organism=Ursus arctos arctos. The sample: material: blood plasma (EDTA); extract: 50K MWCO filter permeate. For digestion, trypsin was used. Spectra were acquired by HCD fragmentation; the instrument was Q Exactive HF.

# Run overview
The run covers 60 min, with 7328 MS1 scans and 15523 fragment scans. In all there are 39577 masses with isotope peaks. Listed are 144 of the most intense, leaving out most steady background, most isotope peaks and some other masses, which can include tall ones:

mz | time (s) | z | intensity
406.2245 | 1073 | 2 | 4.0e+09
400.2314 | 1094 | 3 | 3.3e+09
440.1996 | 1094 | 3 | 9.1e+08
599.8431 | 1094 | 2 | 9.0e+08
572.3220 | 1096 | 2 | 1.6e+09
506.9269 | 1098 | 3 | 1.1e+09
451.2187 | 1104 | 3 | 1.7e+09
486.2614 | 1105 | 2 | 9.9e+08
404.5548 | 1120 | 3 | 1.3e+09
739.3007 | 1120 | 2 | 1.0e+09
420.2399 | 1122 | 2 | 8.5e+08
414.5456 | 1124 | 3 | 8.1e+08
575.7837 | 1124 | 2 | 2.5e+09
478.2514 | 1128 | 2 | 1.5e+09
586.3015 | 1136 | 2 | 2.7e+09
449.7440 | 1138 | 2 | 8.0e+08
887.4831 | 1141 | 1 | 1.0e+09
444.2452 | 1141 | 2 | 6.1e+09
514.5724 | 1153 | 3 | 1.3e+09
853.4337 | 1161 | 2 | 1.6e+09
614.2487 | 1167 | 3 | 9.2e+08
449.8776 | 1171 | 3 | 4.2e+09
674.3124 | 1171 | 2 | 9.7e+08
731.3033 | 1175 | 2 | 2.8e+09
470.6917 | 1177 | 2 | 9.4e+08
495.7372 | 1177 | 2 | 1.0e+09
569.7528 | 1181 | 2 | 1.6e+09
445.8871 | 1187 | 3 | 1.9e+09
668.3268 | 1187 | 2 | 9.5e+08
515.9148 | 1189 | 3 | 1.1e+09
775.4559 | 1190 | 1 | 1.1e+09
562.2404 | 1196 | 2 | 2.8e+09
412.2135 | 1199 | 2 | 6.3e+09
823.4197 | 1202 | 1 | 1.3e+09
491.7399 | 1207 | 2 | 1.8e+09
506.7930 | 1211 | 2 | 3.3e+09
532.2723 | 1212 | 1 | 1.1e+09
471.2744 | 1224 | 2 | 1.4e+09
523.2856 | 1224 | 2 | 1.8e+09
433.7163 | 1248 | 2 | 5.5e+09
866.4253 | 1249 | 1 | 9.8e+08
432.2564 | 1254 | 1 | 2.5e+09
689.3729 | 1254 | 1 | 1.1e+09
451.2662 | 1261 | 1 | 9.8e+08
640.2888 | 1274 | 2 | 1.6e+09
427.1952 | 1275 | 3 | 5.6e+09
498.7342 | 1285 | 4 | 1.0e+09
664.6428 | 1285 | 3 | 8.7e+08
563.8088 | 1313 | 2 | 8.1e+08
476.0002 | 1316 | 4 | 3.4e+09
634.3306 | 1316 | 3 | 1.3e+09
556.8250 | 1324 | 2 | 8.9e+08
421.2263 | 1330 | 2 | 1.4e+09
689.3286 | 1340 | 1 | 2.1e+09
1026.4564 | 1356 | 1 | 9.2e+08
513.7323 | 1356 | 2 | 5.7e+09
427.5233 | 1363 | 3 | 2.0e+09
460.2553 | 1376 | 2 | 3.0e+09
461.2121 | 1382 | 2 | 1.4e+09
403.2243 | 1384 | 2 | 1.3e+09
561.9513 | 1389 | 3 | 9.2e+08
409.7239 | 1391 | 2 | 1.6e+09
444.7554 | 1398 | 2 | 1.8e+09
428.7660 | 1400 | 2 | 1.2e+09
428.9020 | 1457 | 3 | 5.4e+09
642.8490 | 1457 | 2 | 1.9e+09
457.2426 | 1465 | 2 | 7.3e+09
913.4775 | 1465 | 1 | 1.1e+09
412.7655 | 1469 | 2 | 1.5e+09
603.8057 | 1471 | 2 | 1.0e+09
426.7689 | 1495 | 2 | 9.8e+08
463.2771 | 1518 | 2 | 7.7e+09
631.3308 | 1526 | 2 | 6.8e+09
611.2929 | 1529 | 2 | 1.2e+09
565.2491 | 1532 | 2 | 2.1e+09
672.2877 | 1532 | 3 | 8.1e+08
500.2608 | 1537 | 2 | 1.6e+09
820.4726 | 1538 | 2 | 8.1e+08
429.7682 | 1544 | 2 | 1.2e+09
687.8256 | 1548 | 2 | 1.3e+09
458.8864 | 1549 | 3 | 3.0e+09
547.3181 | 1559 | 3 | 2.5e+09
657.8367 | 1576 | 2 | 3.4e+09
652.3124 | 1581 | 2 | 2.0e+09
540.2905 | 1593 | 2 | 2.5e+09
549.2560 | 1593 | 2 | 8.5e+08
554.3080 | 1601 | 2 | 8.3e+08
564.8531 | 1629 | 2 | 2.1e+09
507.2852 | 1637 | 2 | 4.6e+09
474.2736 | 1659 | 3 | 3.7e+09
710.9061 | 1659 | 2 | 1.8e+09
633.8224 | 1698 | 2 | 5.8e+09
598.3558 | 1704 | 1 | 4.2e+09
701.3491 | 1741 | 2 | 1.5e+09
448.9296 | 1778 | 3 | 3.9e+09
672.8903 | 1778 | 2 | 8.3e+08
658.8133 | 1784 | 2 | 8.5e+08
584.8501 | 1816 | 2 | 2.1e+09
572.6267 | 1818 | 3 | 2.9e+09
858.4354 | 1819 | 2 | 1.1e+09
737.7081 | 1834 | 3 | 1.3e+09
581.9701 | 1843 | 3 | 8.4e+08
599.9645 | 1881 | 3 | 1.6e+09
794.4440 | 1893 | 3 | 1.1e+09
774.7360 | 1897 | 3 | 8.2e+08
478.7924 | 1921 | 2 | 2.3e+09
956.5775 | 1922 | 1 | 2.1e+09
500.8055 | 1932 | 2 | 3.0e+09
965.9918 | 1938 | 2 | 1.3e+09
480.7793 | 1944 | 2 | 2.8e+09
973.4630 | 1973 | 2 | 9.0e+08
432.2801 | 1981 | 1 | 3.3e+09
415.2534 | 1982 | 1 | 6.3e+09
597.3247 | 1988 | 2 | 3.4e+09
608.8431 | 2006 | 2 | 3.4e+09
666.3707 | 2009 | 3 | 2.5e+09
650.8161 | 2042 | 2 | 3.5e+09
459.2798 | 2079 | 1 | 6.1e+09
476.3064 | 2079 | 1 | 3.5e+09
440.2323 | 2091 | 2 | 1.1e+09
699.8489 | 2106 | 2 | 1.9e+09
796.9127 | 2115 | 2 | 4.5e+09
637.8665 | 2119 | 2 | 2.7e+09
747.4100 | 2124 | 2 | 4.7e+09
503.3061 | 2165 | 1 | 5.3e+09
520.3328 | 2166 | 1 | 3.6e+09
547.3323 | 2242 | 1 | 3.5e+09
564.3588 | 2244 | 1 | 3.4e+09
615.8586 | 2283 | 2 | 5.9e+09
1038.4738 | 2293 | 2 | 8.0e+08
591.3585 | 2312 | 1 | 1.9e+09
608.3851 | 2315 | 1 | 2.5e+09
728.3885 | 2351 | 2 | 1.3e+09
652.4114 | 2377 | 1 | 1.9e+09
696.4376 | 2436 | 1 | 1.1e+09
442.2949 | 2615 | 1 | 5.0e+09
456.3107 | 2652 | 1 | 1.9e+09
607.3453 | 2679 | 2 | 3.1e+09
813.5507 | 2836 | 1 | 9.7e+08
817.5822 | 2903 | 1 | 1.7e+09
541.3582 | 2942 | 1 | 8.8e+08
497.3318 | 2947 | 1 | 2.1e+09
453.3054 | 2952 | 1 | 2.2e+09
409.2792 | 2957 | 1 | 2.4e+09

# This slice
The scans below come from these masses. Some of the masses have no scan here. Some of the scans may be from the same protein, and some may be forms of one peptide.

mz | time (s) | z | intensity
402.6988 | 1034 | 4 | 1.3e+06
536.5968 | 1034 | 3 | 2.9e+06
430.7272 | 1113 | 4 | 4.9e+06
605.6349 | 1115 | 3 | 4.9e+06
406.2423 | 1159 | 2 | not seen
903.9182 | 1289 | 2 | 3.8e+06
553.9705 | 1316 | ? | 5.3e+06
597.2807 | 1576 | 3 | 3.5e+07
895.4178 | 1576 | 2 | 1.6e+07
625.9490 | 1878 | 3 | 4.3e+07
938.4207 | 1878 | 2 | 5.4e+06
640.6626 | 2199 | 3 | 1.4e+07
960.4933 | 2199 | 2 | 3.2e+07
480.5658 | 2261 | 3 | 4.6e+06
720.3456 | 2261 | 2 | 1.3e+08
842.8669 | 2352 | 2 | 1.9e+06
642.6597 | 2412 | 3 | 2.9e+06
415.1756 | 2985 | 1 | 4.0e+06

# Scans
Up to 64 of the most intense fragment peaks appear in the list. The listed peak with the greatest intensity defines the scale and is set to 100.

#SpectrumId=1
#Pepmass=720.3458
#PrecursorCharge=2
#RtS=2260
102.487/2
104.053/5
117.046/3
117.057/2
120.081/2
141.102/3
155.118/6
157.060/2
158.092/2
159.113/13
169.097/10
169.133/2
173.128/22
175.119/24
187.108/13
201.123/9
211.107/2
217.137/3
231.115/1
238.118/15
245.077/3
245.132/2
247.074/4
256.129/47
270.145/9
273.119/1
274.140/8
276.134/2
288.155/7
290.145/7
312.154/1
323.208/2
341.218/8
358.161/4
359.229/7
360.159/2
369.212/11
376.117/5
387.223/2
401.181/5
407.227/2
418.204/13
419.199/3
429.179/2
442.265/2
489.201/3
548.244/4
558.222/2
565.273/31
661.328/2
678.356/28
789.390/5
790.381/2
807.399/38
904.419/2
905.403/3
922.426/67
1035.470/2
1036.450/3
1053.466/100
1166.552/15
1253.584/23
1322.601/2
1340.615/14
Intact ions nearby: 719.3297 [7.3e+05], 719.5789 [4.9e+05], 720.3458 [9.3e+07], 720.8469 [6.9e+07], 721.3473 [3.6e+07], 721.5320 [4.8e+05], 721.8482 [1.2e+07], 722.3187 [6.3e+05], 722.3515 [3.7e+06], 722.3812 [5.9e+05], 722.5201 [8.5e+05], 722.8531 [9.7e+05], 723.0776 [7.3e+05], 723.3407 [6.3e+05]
Peptide call: VSSIMDELFQDR
Assignment confidence: 0.99
From: Clusterin (CLU, A0A8M1FGB0, Ursus maritimus)
Fragment matches: Imm-M 104.053, Imm-F 120.081, y(1)-17 158.092, a(2) 159.113, b(2)-18 169.097, int. SI-28 173.128, y(1) 175.119, b(2) 187.108, int. SI 201.123, int. IM-28 217.137, int. DE 245.077, int. IM 245.132, int. MD 247.074, b(3)-18 256.129, int. SSI-18 270.145, y(2)-17 273.119, b(3) 274.140, int. FQ 276.134, int. SSI 288.155, y(2) 290.145, int. DEL 358.161, a(4) 359.229, int. IMD 360.159, b(4)-18 369.212, int. MDE 376.117, b(4) 387.223, y(3)-17 401.181, y(3) 418.204, int. IMDE 489.201, y(4)-17 548.244, y(4) 565.273, y(5)-17 661.328, y(5) 678.356, y(6)-18 789.390, y(6) 807.399, y(7)-18 904.419, y(7)-17 905.403, y(7) 922.426, y(8) 1053.466, y(9) 1166.552, y(10) 1253.584, y(11)-18 1322.601, y(11) 1340.615

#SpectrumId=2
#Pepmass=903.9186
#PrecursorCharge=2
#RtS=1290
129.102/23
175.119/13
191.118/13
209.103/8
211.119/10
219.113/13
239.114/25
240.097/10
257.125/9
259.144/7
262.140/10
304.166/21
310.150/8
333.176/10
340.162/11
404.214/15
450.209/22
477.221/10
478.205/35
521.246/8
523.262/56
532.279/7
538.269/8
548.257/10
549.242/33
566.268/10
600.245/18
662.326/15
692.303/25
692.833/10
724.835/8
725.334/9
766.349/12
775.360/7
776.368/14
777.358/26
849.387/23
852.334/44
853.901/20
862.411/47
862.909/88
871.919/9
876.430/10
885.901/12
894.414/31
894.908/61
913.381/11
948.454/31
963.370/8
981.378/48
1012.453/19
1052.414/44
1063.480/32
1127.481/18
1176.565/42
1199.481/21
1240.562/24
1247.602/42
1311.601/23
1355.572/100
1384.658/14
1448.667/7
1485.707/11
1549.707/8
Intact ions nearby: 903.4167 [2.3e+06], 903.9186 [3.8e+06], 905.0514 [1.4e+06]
Peptide call: QQTHALDVM[+15.9949]QDSFNR via the M+1 peak
Assignment confidence: 0.99
From: Clusterin (CLU, A0A8M1FGB0, Ursus maritimus)
Fragment matches: y(1) 175.119, b(2)-18 239.114, b(2)-17 240.097, b(2) 257.125, int. THA 310.150, b(3)-18 340.162, b(4)-18 477.221, b(4)-17 478.205, y(4) 523.262, b(5)-18 548.257, b(5)-17 549.242, b(5) 566.268, b(6)-17 662.326, y(12)-64^2 692.833, y(12)^2 724.835, y(12)^2 13C 725.334, y(6) 766.349, y(13)^2 775.360, b(7)-18 776.368, b(7)-17 777.358, y(7)-64 849.387, b(8)-17 876.430, prec-18^2 894.414, prec-17^2 894.908, y(7) 913.381, y(8)-64 948.454, y(8) 1012.453, y(9)-64 1063.480, y(9) 1127.481, y(10)-64 1176.565, y(10) 1240.562, y(11)-64 1247.602, y(11) 1311.601, y(12)-64 1384.658, y(12) 1448.667, y(13)-64 1485.707, y(13) 1549.707

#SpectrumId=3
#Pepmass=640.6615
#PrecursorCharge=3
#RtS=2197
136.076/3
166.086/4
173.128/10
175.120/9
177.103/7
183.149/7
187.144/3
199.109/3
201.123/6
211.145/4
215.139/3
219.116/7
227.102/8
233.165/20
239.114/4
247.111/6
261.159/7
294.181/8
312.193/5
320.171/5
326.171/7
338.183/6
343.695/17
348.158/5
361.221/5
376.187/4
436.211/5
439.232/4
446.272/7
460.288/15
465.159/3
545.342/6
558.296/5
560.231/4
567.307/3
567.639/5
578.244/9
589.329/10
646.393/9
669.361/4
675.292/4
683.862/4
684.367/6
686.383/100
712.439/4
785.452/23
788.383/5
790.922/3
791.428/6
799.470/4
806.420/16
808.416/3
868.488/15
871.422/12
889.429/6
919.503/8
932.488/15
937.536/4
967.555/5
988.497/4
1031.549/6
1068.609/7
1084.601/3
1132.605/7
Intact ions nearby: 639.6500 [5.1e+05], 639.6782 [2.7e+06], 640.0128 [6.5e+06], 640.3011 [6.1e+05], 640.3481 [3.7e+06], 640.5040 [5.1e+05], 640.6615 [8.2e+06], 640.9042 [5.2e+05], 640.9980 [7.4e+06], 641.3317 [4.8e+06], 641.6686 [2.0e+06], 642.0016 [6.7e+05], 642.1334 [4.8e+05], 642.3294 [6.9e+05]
Peptide call: LFDSDPITVM[+15.9949]VPEVVSR
Assignment confidence: 0.99
From: Clusterin (CLU, A0A8M1FGB0, Ursus maritimus)
Fragment matches: y(1) 175.120, int. PI-28 183.149, int. IT-28 187.144, int. PE-28 199.109, int. PI 211.145, int. IT 215.139, int. VM[+15.9949]-28 219.116, int. PE 227.102, a(2) 233.165, int. VM[+15.9949] 247.111, b(2) 261.159, int. PIT-18 294.181, int. PIT 312.193, int. DPI 326.171, y(6)^2 343.695, int. TVM[+15.9949] 348.158, y(3) 361.221, b(3) 376.187, y(4) 460.288, int. FDSD 465.159, y(10)-17^2 558.296, b(5)-18 560.231, b(5) 578.244, y(5) 589.329, y(6)-17 669.361, b(6) 675.292, y(6) 686.383, y(7) 785.452, b(7) 788.383, y(8)-64 868.488, b(8)-18 871.422, b(8) 889.429, y(8) 932.488, y(9)-64 967.555, b(9) 988.497, y(9) 1031.549, y(10)-64 1068.609, y(10) 1132.605
Probably co-isolated: SLHTLFGDKLC[+57.0215]TVASLR (3+), giving b(2) 201.123, b(3) 338.183, b(4) 439.232, y(4) 446.272, y(5) 545.342, y(6) 646.393, y(7) 806.420, y(8) 919.503

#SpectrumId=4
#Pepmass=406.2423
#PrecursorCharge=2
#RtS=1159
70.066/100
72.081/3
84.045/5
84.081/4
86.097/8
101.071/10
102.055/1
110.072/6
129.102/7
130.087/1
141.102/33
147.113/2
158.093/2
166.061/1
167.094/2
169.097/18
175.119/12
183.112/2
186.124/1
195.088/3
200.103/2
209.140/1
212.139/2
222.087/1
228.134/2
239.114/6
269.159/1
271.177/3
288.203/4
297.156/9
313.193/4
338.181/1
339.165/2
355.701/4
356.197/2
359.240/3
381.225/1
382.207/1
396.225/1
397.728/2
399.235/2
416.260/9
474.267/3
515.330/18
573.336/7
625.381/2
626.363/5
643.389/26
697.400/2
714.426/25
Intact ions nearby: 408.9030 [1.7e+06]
Peptide call: PAQVQLR
Assignment confidence: 0.99
From: Clusterin (CLU, A0A8M1FGB0, Ursus maritimus)
Fragment matches: Imm-P 70.066, Imm-V 72.081, Imm-Q-17 84.045, Imm-L/I 86.097, Imm-Q 101.071, a(2) 141.102, y(1)-17 158.093, b(2) 169.097, y(1) 175.119, int. AQ 200.103, int. QV 228.134, a(3) 269.159, y(2)-17 271.177, y(2) 288.203, b(3) 297.156, b(4) 396.225, prec-17^2 397.728, y(3)-17 399.235, y(3) 416.260, y(4) 515.330, y(5)-17 626.363, y(5) 643.389, y(6)-17 697.400, y(6) 714.426

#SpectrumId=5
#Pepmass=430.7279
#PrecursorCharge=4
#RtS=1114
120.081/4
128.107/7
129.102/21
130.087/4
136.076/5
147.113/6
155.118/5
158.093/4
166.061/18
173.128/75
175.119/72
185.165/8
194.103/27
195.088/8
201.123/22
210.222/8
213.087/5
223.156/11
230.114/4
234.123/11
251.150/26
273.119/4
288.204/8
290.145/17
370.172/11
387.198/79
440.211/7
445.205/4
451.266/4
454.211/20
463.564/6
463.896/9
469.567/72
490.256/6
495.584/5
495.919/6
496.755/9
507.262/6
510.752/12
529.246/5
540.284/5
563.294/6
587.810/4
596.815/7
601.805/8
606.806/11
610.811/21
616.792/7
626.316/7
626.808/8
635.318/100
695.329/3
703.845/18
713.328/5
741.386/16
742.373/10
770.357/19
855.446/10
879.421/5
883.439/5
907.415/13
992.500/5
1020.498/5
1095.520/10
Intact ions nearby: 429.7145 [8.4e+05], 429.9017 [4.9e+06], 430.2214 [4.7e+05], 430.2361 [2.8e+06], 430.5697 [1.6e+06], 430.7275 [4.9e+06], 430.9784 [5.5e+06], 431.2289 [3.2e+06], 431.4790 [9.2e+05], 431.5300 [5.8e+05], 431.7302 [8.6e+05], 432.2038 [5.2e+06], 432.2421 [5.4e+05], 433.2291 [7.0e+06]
Peptide call: TVIHGNSNRPSGIPDR
Assignment confidence: 0.75
Fragment matches: y(1)-17 158.093, a(2) 173.128, y(1) 175.119, y(3)^2 194.103, int. HG 195.088, b(2) 201.123, int. PD 213.087, int. IH-28 223.156, int. IH 251.150, y(2)-17 273.119, y(2) 290.145, y(3)-17 370.172, y(3) 387.198, b(4) 451.266, y(13)^3 469.567, b(9)^2 490.256, y(14)^3 507.262, y(15)^3 540.284, b(12)-18^2 601.805, y(11)^2 606.806, b(12)^2 610.811, y(12)-17^2 626.808, y(12)^2 635.318, y(13)-17^2 695.329, y(13)^2 703.845, y(7) 741.386

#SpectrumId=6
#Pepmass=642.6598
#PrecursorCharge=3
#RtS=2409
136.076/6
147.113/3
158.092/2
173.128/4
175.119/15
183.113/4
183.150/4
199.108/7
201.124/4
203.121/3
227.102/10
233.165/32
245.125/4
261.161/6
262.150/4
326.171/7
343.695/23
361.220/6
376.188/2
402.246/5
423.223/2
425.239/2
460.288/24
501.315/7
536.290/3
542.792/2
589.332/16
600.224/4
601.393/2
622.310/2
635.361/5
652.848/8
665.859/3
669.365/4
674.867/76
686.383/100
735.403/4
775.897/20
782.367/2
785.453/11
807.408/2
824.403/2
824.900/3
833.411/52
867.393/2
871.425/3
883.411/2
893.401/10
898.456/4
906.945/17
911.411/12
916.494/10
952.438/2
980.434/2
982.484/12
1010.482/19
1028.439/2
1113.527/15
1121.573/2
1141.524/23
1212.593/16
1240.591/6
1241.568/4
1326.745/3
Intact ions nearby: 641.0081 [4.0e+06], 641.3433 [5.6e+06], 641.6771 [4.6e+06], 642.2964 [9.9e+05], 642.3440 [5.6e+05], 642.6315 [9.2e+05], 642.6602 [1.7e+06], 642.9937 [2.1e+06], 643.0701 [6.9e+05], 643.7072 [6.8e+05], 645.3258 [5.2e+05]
Relative to scan 3, this peptide measures about 5.99 Da heavier. Shared peaks include scan 3's b(3), y(1), y(3), y(4), y(5), y(6), y(6)^2 and y(7).
Peptide call: LFDSDPITVMVPEVVSR with a sodium ion in place of a proton (+21.982 Da) (unlocalised)
Assignment confidence: 0.90
From: Clusterin (CLU, A0A8M1FGB0, Ursus maritimus)
Fragment matches: y(1)-17 158.092, int. TV-28 173.128, y(1) 175.119, int. TV-18 183.113, int. PE-28 199.108, int. TV 201.124, int. PE 227.102, a(2) 233.165, y(2)-17 245.125, b(2) 261.161, y(2) 262.150, int. VPE 326.171, y(6)^2 343.695, y(3) 361.220, b(3) 376.188, int. VPEV 425.239, y(4) 460.288, y(5) 589.332, b(5) 600.224, y(6) 686.383, y(14)^2 775.897, y(7) 785.453, y(15)-18^2 824.403, y(15)-17^2 824.900, y(15)^2 833.411, b(8)-18 893.401, y(16)^2 906.945, b(8) 911.411, y(8) 916.494, a(9) 982.484, b(9) 1010.482, a(10) 1113.527, b(10) 1141.524, a(11) 1212.593, b(11) 1240.591, y(12) 1326.745

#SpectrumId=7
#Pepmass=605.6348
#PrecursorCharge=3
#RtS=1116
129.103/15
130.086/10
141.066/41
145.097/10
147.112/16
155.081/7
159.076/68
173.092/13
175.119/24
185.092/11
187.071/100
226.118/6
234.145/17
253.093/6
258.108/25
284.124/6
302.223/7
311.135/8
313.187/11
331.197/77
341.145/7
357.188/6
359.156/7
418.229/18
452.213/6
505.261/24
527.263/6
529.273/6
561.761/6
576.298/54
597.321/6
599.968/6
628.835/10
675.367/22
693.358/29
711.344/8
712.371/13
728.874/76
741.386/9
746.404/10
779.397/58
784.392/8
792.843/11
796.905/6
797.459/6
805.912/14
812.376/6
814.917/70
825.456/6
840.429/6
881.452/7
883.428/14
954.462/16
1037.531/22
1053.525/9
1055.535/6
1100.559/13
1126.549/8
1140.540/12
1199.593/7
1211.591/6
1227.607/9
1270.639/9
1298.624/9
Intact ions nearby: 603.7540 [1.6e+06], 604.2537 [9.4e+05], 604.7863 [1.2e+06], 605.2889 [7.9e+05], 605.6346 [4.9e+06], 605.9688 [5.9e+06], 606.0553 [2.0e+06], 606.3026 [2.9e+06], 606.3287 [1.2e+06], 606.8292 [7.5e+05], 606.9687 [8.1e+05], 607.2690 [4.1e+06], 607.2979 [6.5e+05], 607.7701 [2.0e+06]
Peptide call: GEATAERPGEAAVASSPSK
Assignment confidence: 0.99
From: Myristoylated alanine-rich C-kinase substrate (MARCKS, A0A8M1FNF8, Ursus maritimus)
Fragment matches: y(1)-18 129.103, y(1)-17 130.086, int. AT-28 145.097, y(1) 147.112, int. PG 155.081, a(2) 159.076, int. AT 173.092, int. SP 185.092, b(2) 187.071, y(2) 234.145, b(3) 258.108, int. PGE 284.124, y(3)-18 313.187, y(3) 331.197, b(4)-18 341.145, int. AER 357.188, b(4) 359.156, y(4) 418.229, y(5) 505.261, b(12)-18^2 561.761, y(6) 576.298, y(13)^2 628.835, y(7) 675.367, y(14)^2 693.358, y(15)^2 728.874, y(8) 746.404, y(16)^2 779.397, y(17)-18^2 805.912, y(17)^2 814.917, y(12) 1100.559
Probably co-isolated: VNTRPSGIPDR (2+), giving y(1) 175.119, b(7) 712.371, y(7) 741.386, b(8) 825.456, b(10) 1037.531

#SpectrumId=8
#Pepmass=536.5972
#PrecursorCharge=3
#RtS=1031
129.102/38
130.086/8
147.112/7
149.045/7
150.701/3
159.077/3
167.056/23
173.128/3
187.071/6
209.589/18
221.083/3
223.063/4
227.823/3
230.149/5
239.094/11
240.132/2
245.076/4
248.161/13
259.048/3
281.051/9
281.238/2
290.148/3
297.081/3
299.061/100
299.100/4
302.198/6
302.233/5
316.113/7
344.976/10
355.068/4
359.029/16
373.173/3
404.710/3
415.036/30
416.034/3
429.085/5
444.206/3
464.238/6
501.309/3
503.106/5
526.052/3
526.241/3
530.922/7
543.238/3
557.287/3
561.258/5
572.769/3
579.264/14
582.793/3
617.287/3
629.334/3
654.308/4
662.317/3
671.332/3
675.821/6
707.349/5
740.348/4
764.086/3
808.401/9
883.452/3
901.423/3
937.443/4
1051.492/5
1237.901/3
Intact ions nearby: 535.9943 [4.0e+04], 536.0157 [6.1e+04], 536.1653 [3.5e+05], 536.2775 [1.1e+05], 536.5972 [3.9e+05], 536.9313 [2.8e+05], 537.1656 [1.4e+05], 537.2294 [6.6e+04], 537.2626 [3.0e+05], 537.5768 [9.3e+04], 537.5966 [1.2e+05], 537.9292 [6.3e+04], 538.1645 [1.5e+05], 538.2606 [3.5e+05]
Peptide call: KEDALNETKDSETK
Assignment confidence: 0.99
From: Clusterin (CLU, A0A8M1FGB0, Ursus maritimus)
Fragment matches: y(1)-18 129.102, y(1)-17 130.086, y(1) 147.112, a(2) 230.149, b(2)-18 240.132, y(2) 248.161, int. EDA 316.113, b(3) 373.173, y(7)^2 404.710, b(4) 444.206, y(4) 464.238, y(9)^2 526.241, prec-17^3 530.922, b(5) 557.287, y(5)-18 561.258, b(10)^2 572.769, y(5) 579.264, y(10)^2 582.793, b(6)-17 654.308, b(6) 671.332, y(12)^2 675.821, y(6) 707.349, y(13)^2 740.348, y(7) 808.401, b(8) 901.423, y(8) 937.443, y(9) 1051.492

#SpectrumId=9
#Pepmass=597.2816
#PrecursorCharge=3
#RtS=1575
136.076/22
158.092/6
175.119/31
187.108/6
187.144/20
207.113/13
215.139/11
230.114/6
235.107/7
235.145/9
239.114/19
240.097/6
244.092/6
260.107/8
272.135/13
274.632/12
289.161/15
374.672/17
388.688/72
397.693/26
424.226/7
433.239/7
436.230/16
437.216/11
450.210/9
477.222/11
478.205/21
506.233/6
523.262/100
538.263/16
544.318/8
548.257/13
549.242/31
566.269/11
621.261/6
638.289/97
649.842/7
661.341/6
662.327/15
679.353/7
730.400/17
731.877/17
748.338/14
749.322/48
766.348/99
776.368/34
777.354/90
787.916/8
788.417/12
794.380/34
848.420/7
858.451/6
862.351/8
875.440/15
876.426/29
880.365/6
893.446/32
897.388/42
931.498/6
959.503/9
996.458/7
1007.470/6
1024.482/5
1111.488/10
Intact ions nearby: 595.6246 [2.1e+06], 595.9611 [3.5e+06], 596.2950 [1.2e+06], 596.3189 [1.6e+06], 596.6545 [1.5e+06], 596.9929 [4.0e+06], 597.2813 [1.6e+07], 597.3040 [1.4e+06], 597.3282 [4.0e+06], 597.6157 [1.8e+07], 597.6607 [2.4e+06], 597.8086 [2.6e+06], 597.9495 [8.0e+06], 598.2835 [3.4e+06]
Peptide call: QQTHALDVMQDSFNR
Assignment confidence: 0.99
From: Clusterin (CLU, A0A8M1FGB0, Ursus maritimus)
Fragment matches: y(1)-17 158.092, y(1) 175.119, int. SF-28 207.113, int. QT 230.114, int. SF 235.107, b(2)-18 239.114, b(2)-17 240.097, int. QD 244.092, int. MQ 260.107, y(2)-17 272.135, b(5)-18^2 274.632, y(2) 289.161, y(6)-18^2 374.672, b(7)-18^2 388.688, b(7)^2 397.693, y(3) 436.230, int. HALD 437.216, b(4)-18 477.222, b(4)-17 478.205, y(4)-17 506.233, y(4) 523.262, b(5)-18 548.257, b(5)-17 549.242, b(5) 566.269, y(5)-17 621.261, y(5) 638.289, b(6)-18 661.341, b(6)-17 662.327, b(6) 679.353, y(6)-18 748.338, y(6)-17 749.322, y(6) 766.348, b(7)-18 776.368, b(7)-17 777.354, b(7) 794.380, b(8)-18 875.440, b(8)-17 876.426, y(7)-17 880.365, b(8) 893.446, y(7) 897.388, y(8) 996.458, b(9)-17 1007.470, b(9) 1024.482, y(9) 1111.488

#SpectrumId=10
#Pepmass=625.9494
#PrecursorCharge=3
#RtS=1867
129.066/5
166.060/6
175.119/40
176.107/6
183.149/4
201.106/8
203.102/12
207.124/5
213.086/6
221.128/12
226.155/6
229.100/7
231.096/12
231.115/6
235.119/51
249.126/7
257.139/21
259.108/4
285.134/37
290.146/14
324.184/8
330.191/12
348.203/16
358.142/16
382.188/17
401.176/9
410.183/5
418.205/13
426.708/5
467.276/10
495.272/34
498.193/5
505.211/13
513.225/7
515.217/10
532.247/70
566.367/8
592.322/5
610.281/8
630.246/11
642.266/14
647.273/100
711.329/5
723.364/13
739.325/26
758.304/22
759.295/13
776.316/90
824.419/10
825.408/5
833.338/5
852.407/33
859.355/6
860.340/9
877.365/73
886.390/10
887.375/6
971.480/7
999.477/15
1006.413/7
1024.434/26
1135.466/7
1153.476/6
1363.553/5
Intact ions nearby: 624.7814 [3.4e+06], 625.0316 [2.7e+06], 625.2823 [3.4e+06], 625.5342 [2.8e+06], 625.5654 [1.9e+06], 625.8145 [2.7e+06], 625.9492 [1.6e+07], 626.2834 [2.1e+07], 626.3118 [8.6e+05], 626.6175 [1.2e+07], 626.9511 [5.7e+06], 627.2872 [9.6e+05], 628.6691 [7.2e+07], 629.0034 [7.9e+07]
Peptide call: LPHFPMEFTEDNQDR
Assignment confidence: 0.99
From: Clusterin (CLU, A0A8M1FGB0, Ursus maritimus)
Fragment matches: y(1) 175.119, a(2) 183.149, int. PM-28 201.106, int. TE-28 203.102, int. PH-28 207.124, int. TE-18 213.086, int. PM 229.100, int. TE 231.096, int. PH 235.119, int. HF-28 257.139, int. HF 285.134, y(2) 290.146, b(3)-18 330.191, b(3) 348.203, int. PME 358.142, int. PHF 382.188, y(3)-17 401.176, y(3) 418.205, b(7)^2 426.708, a(4) 467.276, b(4) 495.272, int. FPME 505.211, int. HFPM 513.225, y(4)-17 515.217, y(4) 532.247, b(5) 592.322, int. PHFPM 610.281, y(5)-17 630.246, y(5) 647.273, b(6) 723.364, int. PHFPME 739.325, y(6)-18 758.304, y(6)-17 759.295, y(6) 776.316, b(7) 852.407, y(7)-18 859.355, y(7)-17 860.340, y(7) 877.365, a(8) 971.480, b(8) 999.477, y(8)-18 1006.413, y(8) 1024.434, y(9)-18 1135.466, y(9) 1153.476, y(11)-18 1363.553

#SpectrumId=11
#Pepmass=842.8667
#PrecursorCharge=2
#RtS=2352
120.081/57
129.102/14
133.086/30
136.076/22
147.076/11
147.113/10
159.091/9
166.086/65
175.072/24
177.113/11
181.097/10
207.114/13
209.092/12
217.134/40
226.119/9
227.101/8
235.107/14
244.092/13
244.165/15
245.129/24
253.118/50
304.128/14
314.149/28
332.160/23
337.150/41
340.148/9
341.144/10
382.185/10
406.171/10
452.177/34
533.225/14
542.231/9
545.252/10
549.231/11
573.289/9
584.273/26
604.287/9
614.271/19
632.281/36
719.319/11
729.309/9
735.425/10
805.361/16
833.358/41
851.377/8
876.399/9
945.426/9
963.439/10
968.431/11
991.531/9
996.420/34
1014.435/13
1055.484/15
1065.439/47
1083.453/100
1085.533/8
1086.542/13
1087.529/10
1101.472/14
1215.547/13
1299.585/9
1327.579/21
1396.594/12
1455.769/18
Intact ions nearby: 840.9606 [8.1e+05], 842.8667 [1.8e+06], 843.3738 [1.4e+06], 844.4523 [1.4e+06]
Peptide call: EPQDPFHYSPFSSF
Assignment confidence: 0.99
From: Clusterin (CLU, A0A8M1FGB0, Ursus maritimus)
Fragment matches: Imm-F 120.081, Imm-Y 136.076, int. SS-28 147.076, y(1) 166.086, int. SS 175.072, b(2)-18 209.092, int. PF-28 217.134, int. PQ 226.119, b(2) 227.101, y(2)-18 235.107, int. QD 244.092, int. PF 245.129, y(2) 253.118, int. SPF-18 314.149, int. SPF 332.160, b(3)-18 337.150, y(3) 340.148, int. PQD 341.144, int. PFH 382.185, b(4)-18 452.177, b(9)-18^2 542.231, int. PFHY 545.252, b(5)-18 549.231, y(5) 584.273, int. PFHYS 632.281, b(7)-18 833.358, b(7) 851.377, b(8)-18 996.420, b(8) 1014.435, b(9)-18 1083.453, b(9) 1101.472, y(10) 1215.547, b(11)-18 1327.579

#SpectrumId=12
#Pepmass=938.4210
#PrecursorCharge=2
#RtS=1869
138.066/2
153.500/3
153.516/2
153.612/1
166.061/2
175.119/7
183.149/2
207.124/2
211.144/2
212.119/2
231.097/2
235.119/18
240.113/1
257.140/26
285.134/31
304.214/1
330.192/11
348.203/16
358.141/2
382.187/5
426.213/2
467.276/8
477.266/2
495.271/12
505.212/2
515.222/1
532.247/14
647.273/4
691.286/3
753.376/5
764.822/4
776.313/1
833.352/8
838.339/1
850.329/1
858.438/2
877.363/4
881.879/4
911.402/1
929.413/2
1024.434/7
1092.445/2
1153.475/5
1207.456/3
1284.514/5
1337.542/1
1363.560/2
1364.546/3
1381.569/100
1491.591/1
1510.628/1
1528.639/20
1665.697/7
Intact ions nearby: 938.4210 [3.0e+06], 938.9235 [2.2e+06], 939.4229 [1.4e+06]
The same neutral mass as scan 10, in a different charge state and at about the same time. The peaks in common include that scan's b(4), y(1), y(4), y(5), y(6), y(7), y(8) and y(9).
Peptide call: LPHFPMEFTEDNQDR
Assignment confidence: 0.99
From: Clusterin (CLU, A0A8M1FGB0, Ursus maritimus)
Fragment matches: y(1) 175.119, a(2) 183.149, int. PH-28 207.124, b(2) 211.144, int. TE 231.097, int. PH 235.119, int. HF-28 257.140, int. HF 285.134, b(3)-18 330.192, b(3) 348.203, int. PME 358.141, int. PHF 382.187, a(4) 467.276, b(4)-18 477.266, b(4) 495.271, int. FPME 505.212, y(4)-17 515.222, y(4) 532.247, y(5) 647.273, y(11)^2 691.286, y(12)^2 764.822, y(6) 776.313, y(13)^2 833.352, y(7) 877.363, y(14)^2 881.879, prec-18^2 929.413, y(8) 1024.434, y(9) 1153.475, y(10) 1284.514, y(11)-18 1363.560, y(11)-17 1364.546, y(11) 1381.569, y(12)-18 1510.628, y(12) 1528.639, y(13) 1665.697

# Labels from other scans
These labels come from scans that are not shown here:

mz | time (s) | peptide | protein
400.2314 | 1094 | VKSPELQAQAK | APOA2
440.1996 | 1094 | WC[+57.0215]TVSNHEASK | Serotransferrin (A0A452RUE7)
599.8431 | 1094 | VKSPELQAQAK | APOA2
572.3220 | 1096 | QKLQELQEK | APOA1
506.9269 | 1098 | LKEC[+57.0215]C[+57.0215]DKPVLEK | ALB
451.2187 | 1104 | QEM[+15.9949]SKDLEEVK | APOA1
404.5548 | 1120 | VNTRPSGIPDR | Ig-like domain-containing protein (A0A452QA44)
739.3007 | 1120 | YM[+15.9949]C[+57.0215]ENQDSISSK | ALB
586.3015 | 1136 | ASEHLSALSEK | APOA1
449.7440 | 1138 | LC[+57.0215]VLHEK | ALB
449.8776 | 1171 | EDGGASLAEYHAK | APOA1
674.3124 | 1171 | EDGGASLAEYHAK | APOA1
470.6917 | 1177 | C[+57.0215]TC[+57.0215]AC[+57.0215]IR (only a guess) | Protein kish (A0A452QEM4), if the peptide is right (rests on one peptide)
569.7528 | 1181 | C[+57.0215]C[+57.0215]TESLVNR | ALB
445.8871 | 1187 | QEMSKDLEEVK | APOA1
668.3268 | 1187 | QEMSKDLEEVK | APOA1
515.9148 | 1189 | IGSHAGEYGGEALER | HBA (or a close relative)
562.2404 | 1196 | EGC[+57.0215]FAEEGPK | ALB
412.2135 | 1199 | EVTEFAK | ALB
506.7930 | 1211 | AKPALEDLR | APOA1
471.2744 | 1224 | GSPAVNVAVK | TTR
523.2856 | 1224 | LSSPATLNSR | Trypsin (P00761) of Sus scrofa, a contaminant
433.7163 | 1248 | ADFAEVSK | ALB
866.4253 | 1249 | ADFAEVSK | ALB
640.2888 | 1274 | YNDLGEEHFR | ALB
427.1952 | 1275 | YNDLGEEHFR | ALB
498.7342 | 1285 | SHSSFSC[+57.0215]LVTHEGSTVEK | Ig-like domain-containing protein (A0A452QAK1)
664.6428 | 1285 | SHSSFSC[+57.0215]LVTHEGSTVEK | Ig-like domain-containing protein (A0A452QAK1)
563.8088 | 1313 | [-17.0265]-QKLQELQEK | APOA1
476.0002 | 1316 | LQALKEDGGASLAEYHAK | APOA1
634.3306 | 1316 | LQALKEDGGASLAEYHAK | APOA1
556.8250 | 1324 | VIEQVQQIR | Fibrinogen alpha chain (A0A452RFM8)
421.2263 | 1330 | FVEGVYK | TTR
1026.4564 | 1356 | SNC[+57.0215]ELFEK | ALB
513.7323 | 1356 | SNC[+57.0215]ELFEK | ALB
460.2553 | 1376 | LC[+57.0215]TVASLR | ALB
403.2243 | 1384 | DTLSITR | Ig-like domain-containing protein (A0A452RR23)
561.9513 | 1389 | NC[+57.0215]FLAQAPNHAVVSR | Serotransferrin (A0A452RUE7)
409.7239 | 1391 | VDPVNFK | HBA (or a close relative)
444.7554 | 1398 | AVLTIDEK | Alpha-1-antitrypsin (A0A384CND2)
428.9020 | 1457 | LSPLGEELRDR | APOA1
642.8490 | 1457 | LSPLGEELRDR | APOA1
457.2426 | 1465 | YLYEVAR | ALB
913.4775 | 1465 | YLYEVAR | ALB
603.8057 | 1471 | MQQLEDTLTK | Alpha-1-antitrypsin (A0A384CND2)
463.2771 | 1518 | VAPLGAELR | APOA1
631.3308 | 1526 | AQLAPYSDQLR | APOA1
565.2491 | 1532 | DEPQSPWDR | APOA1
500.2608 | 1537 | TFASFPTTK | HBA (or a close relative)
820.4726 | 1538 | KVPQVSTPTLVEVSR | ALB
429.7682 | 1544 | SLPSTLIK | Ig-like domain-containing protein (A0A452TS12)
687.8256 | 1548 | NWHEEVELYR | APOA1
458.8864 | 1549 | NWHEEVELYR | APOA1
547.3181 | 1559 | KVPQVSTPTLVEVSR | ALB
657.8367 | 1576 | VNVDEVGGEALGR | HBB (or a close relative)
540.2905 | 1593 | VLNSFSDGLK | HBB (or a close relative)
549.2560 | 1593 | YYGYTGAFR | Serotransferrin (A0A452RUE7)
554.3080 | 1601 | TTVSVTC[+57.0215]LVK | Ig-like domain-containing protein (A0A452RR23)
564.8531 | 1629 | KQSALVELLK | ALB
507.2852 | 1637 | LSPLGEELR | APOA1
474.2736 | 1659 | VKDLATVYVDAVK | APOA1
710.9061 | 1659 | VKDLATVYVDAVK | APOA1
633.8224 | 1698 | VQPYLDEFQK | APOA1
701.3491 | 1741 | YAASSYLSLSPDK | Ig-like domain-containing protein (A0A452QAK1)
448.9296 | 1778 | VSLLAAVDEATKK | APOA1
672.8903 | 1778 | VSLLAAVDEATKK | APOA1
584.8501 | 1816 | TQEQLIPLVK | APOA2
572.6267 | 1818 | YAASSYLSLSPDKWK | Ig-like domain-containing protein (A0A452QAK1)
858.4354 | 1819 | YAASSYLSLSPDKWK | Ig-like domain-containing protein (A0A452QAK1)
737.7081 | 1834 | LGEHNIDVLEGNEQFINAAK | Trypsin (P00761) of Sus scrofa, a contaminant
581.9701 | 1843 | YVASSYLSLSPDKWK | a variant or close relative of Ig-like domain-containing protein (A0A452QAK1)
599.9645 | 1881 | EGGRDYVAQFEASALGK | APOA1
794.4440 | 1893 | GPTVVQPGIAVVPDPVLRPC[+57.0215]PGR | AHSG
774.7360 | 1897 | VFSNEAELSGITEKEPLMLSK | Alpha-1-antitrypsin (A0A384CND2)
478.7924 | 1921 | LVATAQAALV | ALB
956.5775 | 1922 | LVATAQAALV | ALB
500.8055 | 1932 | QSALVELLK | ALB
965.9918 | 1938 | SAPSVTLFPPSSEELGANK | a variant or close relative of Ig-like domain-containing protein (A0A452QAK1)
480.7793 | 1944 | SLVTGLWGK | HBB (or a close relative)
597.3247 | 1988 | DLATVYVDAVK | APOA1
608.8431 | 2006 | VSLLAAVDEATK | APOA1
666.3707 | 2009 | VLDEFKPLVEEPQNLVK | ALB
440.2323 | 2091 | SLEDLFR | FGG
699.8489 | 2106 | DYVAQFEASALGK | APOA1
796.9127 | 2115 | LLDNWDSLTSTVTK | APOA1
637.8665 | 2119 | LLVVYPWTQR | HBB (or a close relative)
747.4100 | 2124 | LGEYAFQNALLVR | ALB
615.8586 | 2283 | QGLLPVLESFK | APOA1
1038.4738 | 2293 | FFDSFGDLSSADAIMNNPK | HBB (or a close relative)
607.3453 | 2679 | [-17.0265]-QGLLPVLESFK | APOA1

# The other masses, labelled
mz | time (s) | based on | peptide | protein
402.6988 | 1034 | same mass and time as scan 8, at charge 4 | KEDALNETKDSETK | CLU
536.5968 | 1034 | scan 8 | KEDALNETKDSETK | CLU
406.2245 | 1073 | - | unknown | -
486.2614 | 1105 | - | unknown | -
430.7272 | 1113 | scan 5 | TVIHGNSNRPSGIPDR (uncertain) | -
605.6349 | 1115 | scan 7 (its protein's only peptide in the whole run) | GEATAERPGEAAVASSPSK | MARCKS (rests on one peptide)
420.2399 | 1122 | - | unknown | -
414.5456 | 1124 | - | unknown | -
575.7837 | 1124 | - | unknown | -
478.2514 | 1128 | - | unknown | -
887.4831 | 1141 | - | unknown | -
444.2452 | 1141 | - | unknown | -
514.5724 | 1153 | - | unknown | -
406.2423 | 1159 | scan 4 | PAQVQLR | CLU
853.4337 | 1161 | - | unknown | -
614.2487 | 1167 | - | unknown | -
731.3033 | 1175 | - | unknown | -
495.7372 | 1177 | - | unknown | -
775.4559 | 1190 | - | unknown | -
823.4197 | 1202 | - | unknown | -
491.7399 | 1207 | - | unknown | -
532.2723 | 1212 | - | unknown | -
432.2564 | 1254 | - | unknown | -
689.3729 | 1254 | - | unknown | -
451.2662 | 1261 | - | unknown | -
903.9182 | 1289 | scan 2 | QQTHALDVM[+15.9949]QDSFNR via the M+1 peak | CLU
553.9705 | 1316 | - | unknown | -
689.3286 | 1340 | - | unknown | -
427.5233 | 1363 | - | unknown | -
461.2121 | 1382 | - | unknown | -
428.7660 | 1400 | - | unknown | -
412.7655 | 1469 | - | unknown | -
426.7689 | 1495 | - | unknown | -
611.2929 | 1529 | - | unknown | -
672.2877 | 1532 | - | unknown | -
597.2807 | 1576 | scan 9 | QQTHALDVMQDSFNR | CLU
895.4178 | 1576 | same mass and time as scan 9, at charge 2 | QQTHALDVMQDSFNR | CLU
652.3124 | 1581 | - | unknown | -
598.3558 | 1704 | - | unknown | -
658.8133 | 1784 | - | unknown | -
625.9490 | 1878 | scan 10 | LPHFPMEFTEDNQDR | CLU
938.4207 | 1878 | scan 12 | LPHFPMEFTEDNQDR | CLU
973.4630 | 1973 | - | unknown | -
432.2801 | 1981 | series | likely an ethoxylated polymer, in a series 44.026 Da apart in neutral mass | -
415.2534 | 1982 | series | likely an ethoxylated polymer, in a series 44.026 Da apart in neutral mass | -
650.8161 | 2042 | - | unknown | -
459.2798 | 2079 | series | likely an ethoxylated polymer, in a series 44.026 Da apart in neutral mass | -
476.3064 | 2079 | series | likely an ethoxylated polymer, in a series 44.026 Da apart in neutral mass | -
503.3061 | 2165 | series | likely an ethoxylated polymer, in a series 44.026 Da apart in neutral mass | -
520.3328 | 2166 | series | likely an ethoxylated polymer, in a series 44.026 Da apart in neutral mass | -
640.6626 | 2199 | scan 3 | LFDSDPITVM[+15.9949]VPEVVSR | CLU
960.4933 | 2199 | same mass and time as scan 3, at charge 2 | LFDSDPITVM[+15.9949]VPEVVSR | CLU
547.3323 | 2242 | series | likely an ethoxylated polymer, in a series 44.026 Da apart in neutral mass | -
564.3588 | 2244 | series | likely an ethoxylated polymer, in a series 44.026 Da apart in neutral mass | -
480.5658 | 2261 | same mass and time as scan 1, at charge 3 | VSSIMDELFQDR | CLU
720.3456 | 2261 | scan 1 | VSSIMDELFQDR | CLU
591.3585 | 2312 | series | likely an ethoxylated polymer, in a series 44.026 Da apart in neutral mass | -
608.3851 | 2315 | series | likely an ethoxylated polymer, in a series 44.026 Da apart in neutral mass | -
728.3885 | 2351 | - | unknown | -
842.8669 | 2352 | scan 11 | EPQDPFHYSPFSSF | CLU
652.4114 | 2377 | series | likely an ethoxylated polymer, in a series 44.026 Da apart in neutral mass | -
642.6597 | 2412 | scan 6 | LFDSDPITVMVPEVVSR, carrying a sodium ion in place of a proton (+21.982 Da) at an undetermined site | CLU
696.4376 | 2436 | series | likely an ethoxylated polymer, in a series 44.026 Da apart in neutral mass | -
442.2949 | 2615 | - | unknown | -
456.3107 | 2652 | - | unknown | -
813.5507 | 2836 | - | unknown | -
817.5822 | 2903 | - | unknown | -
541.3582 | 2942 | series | likely an ethoxylated polymer, in a series 44.026 Da apart in neutral mass | -
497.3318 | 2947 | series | likely an ethoxylated polymer, in a series 44.026 Da apart in neutral mass | -
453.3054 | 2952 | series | likely an ethoxylated polymer, in a series 44.026 Da apart in neutral mass | -
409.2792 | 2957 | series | likely an ethoxylated polymer, in a series 44.026 Da apart in neutral mass | -
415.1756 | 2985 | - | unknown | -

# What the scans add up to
- Scans 1, 2, 3, 4, 6, 8, 9, 10, 11 and 12: 7 peptides of Clusterin (CLU, A0A8M1FGB0, Ursus maritimus). These scans cover residues 110-123, 197-223, 228-241, 294-308, 344-350 and 435-451 of its 475 residues.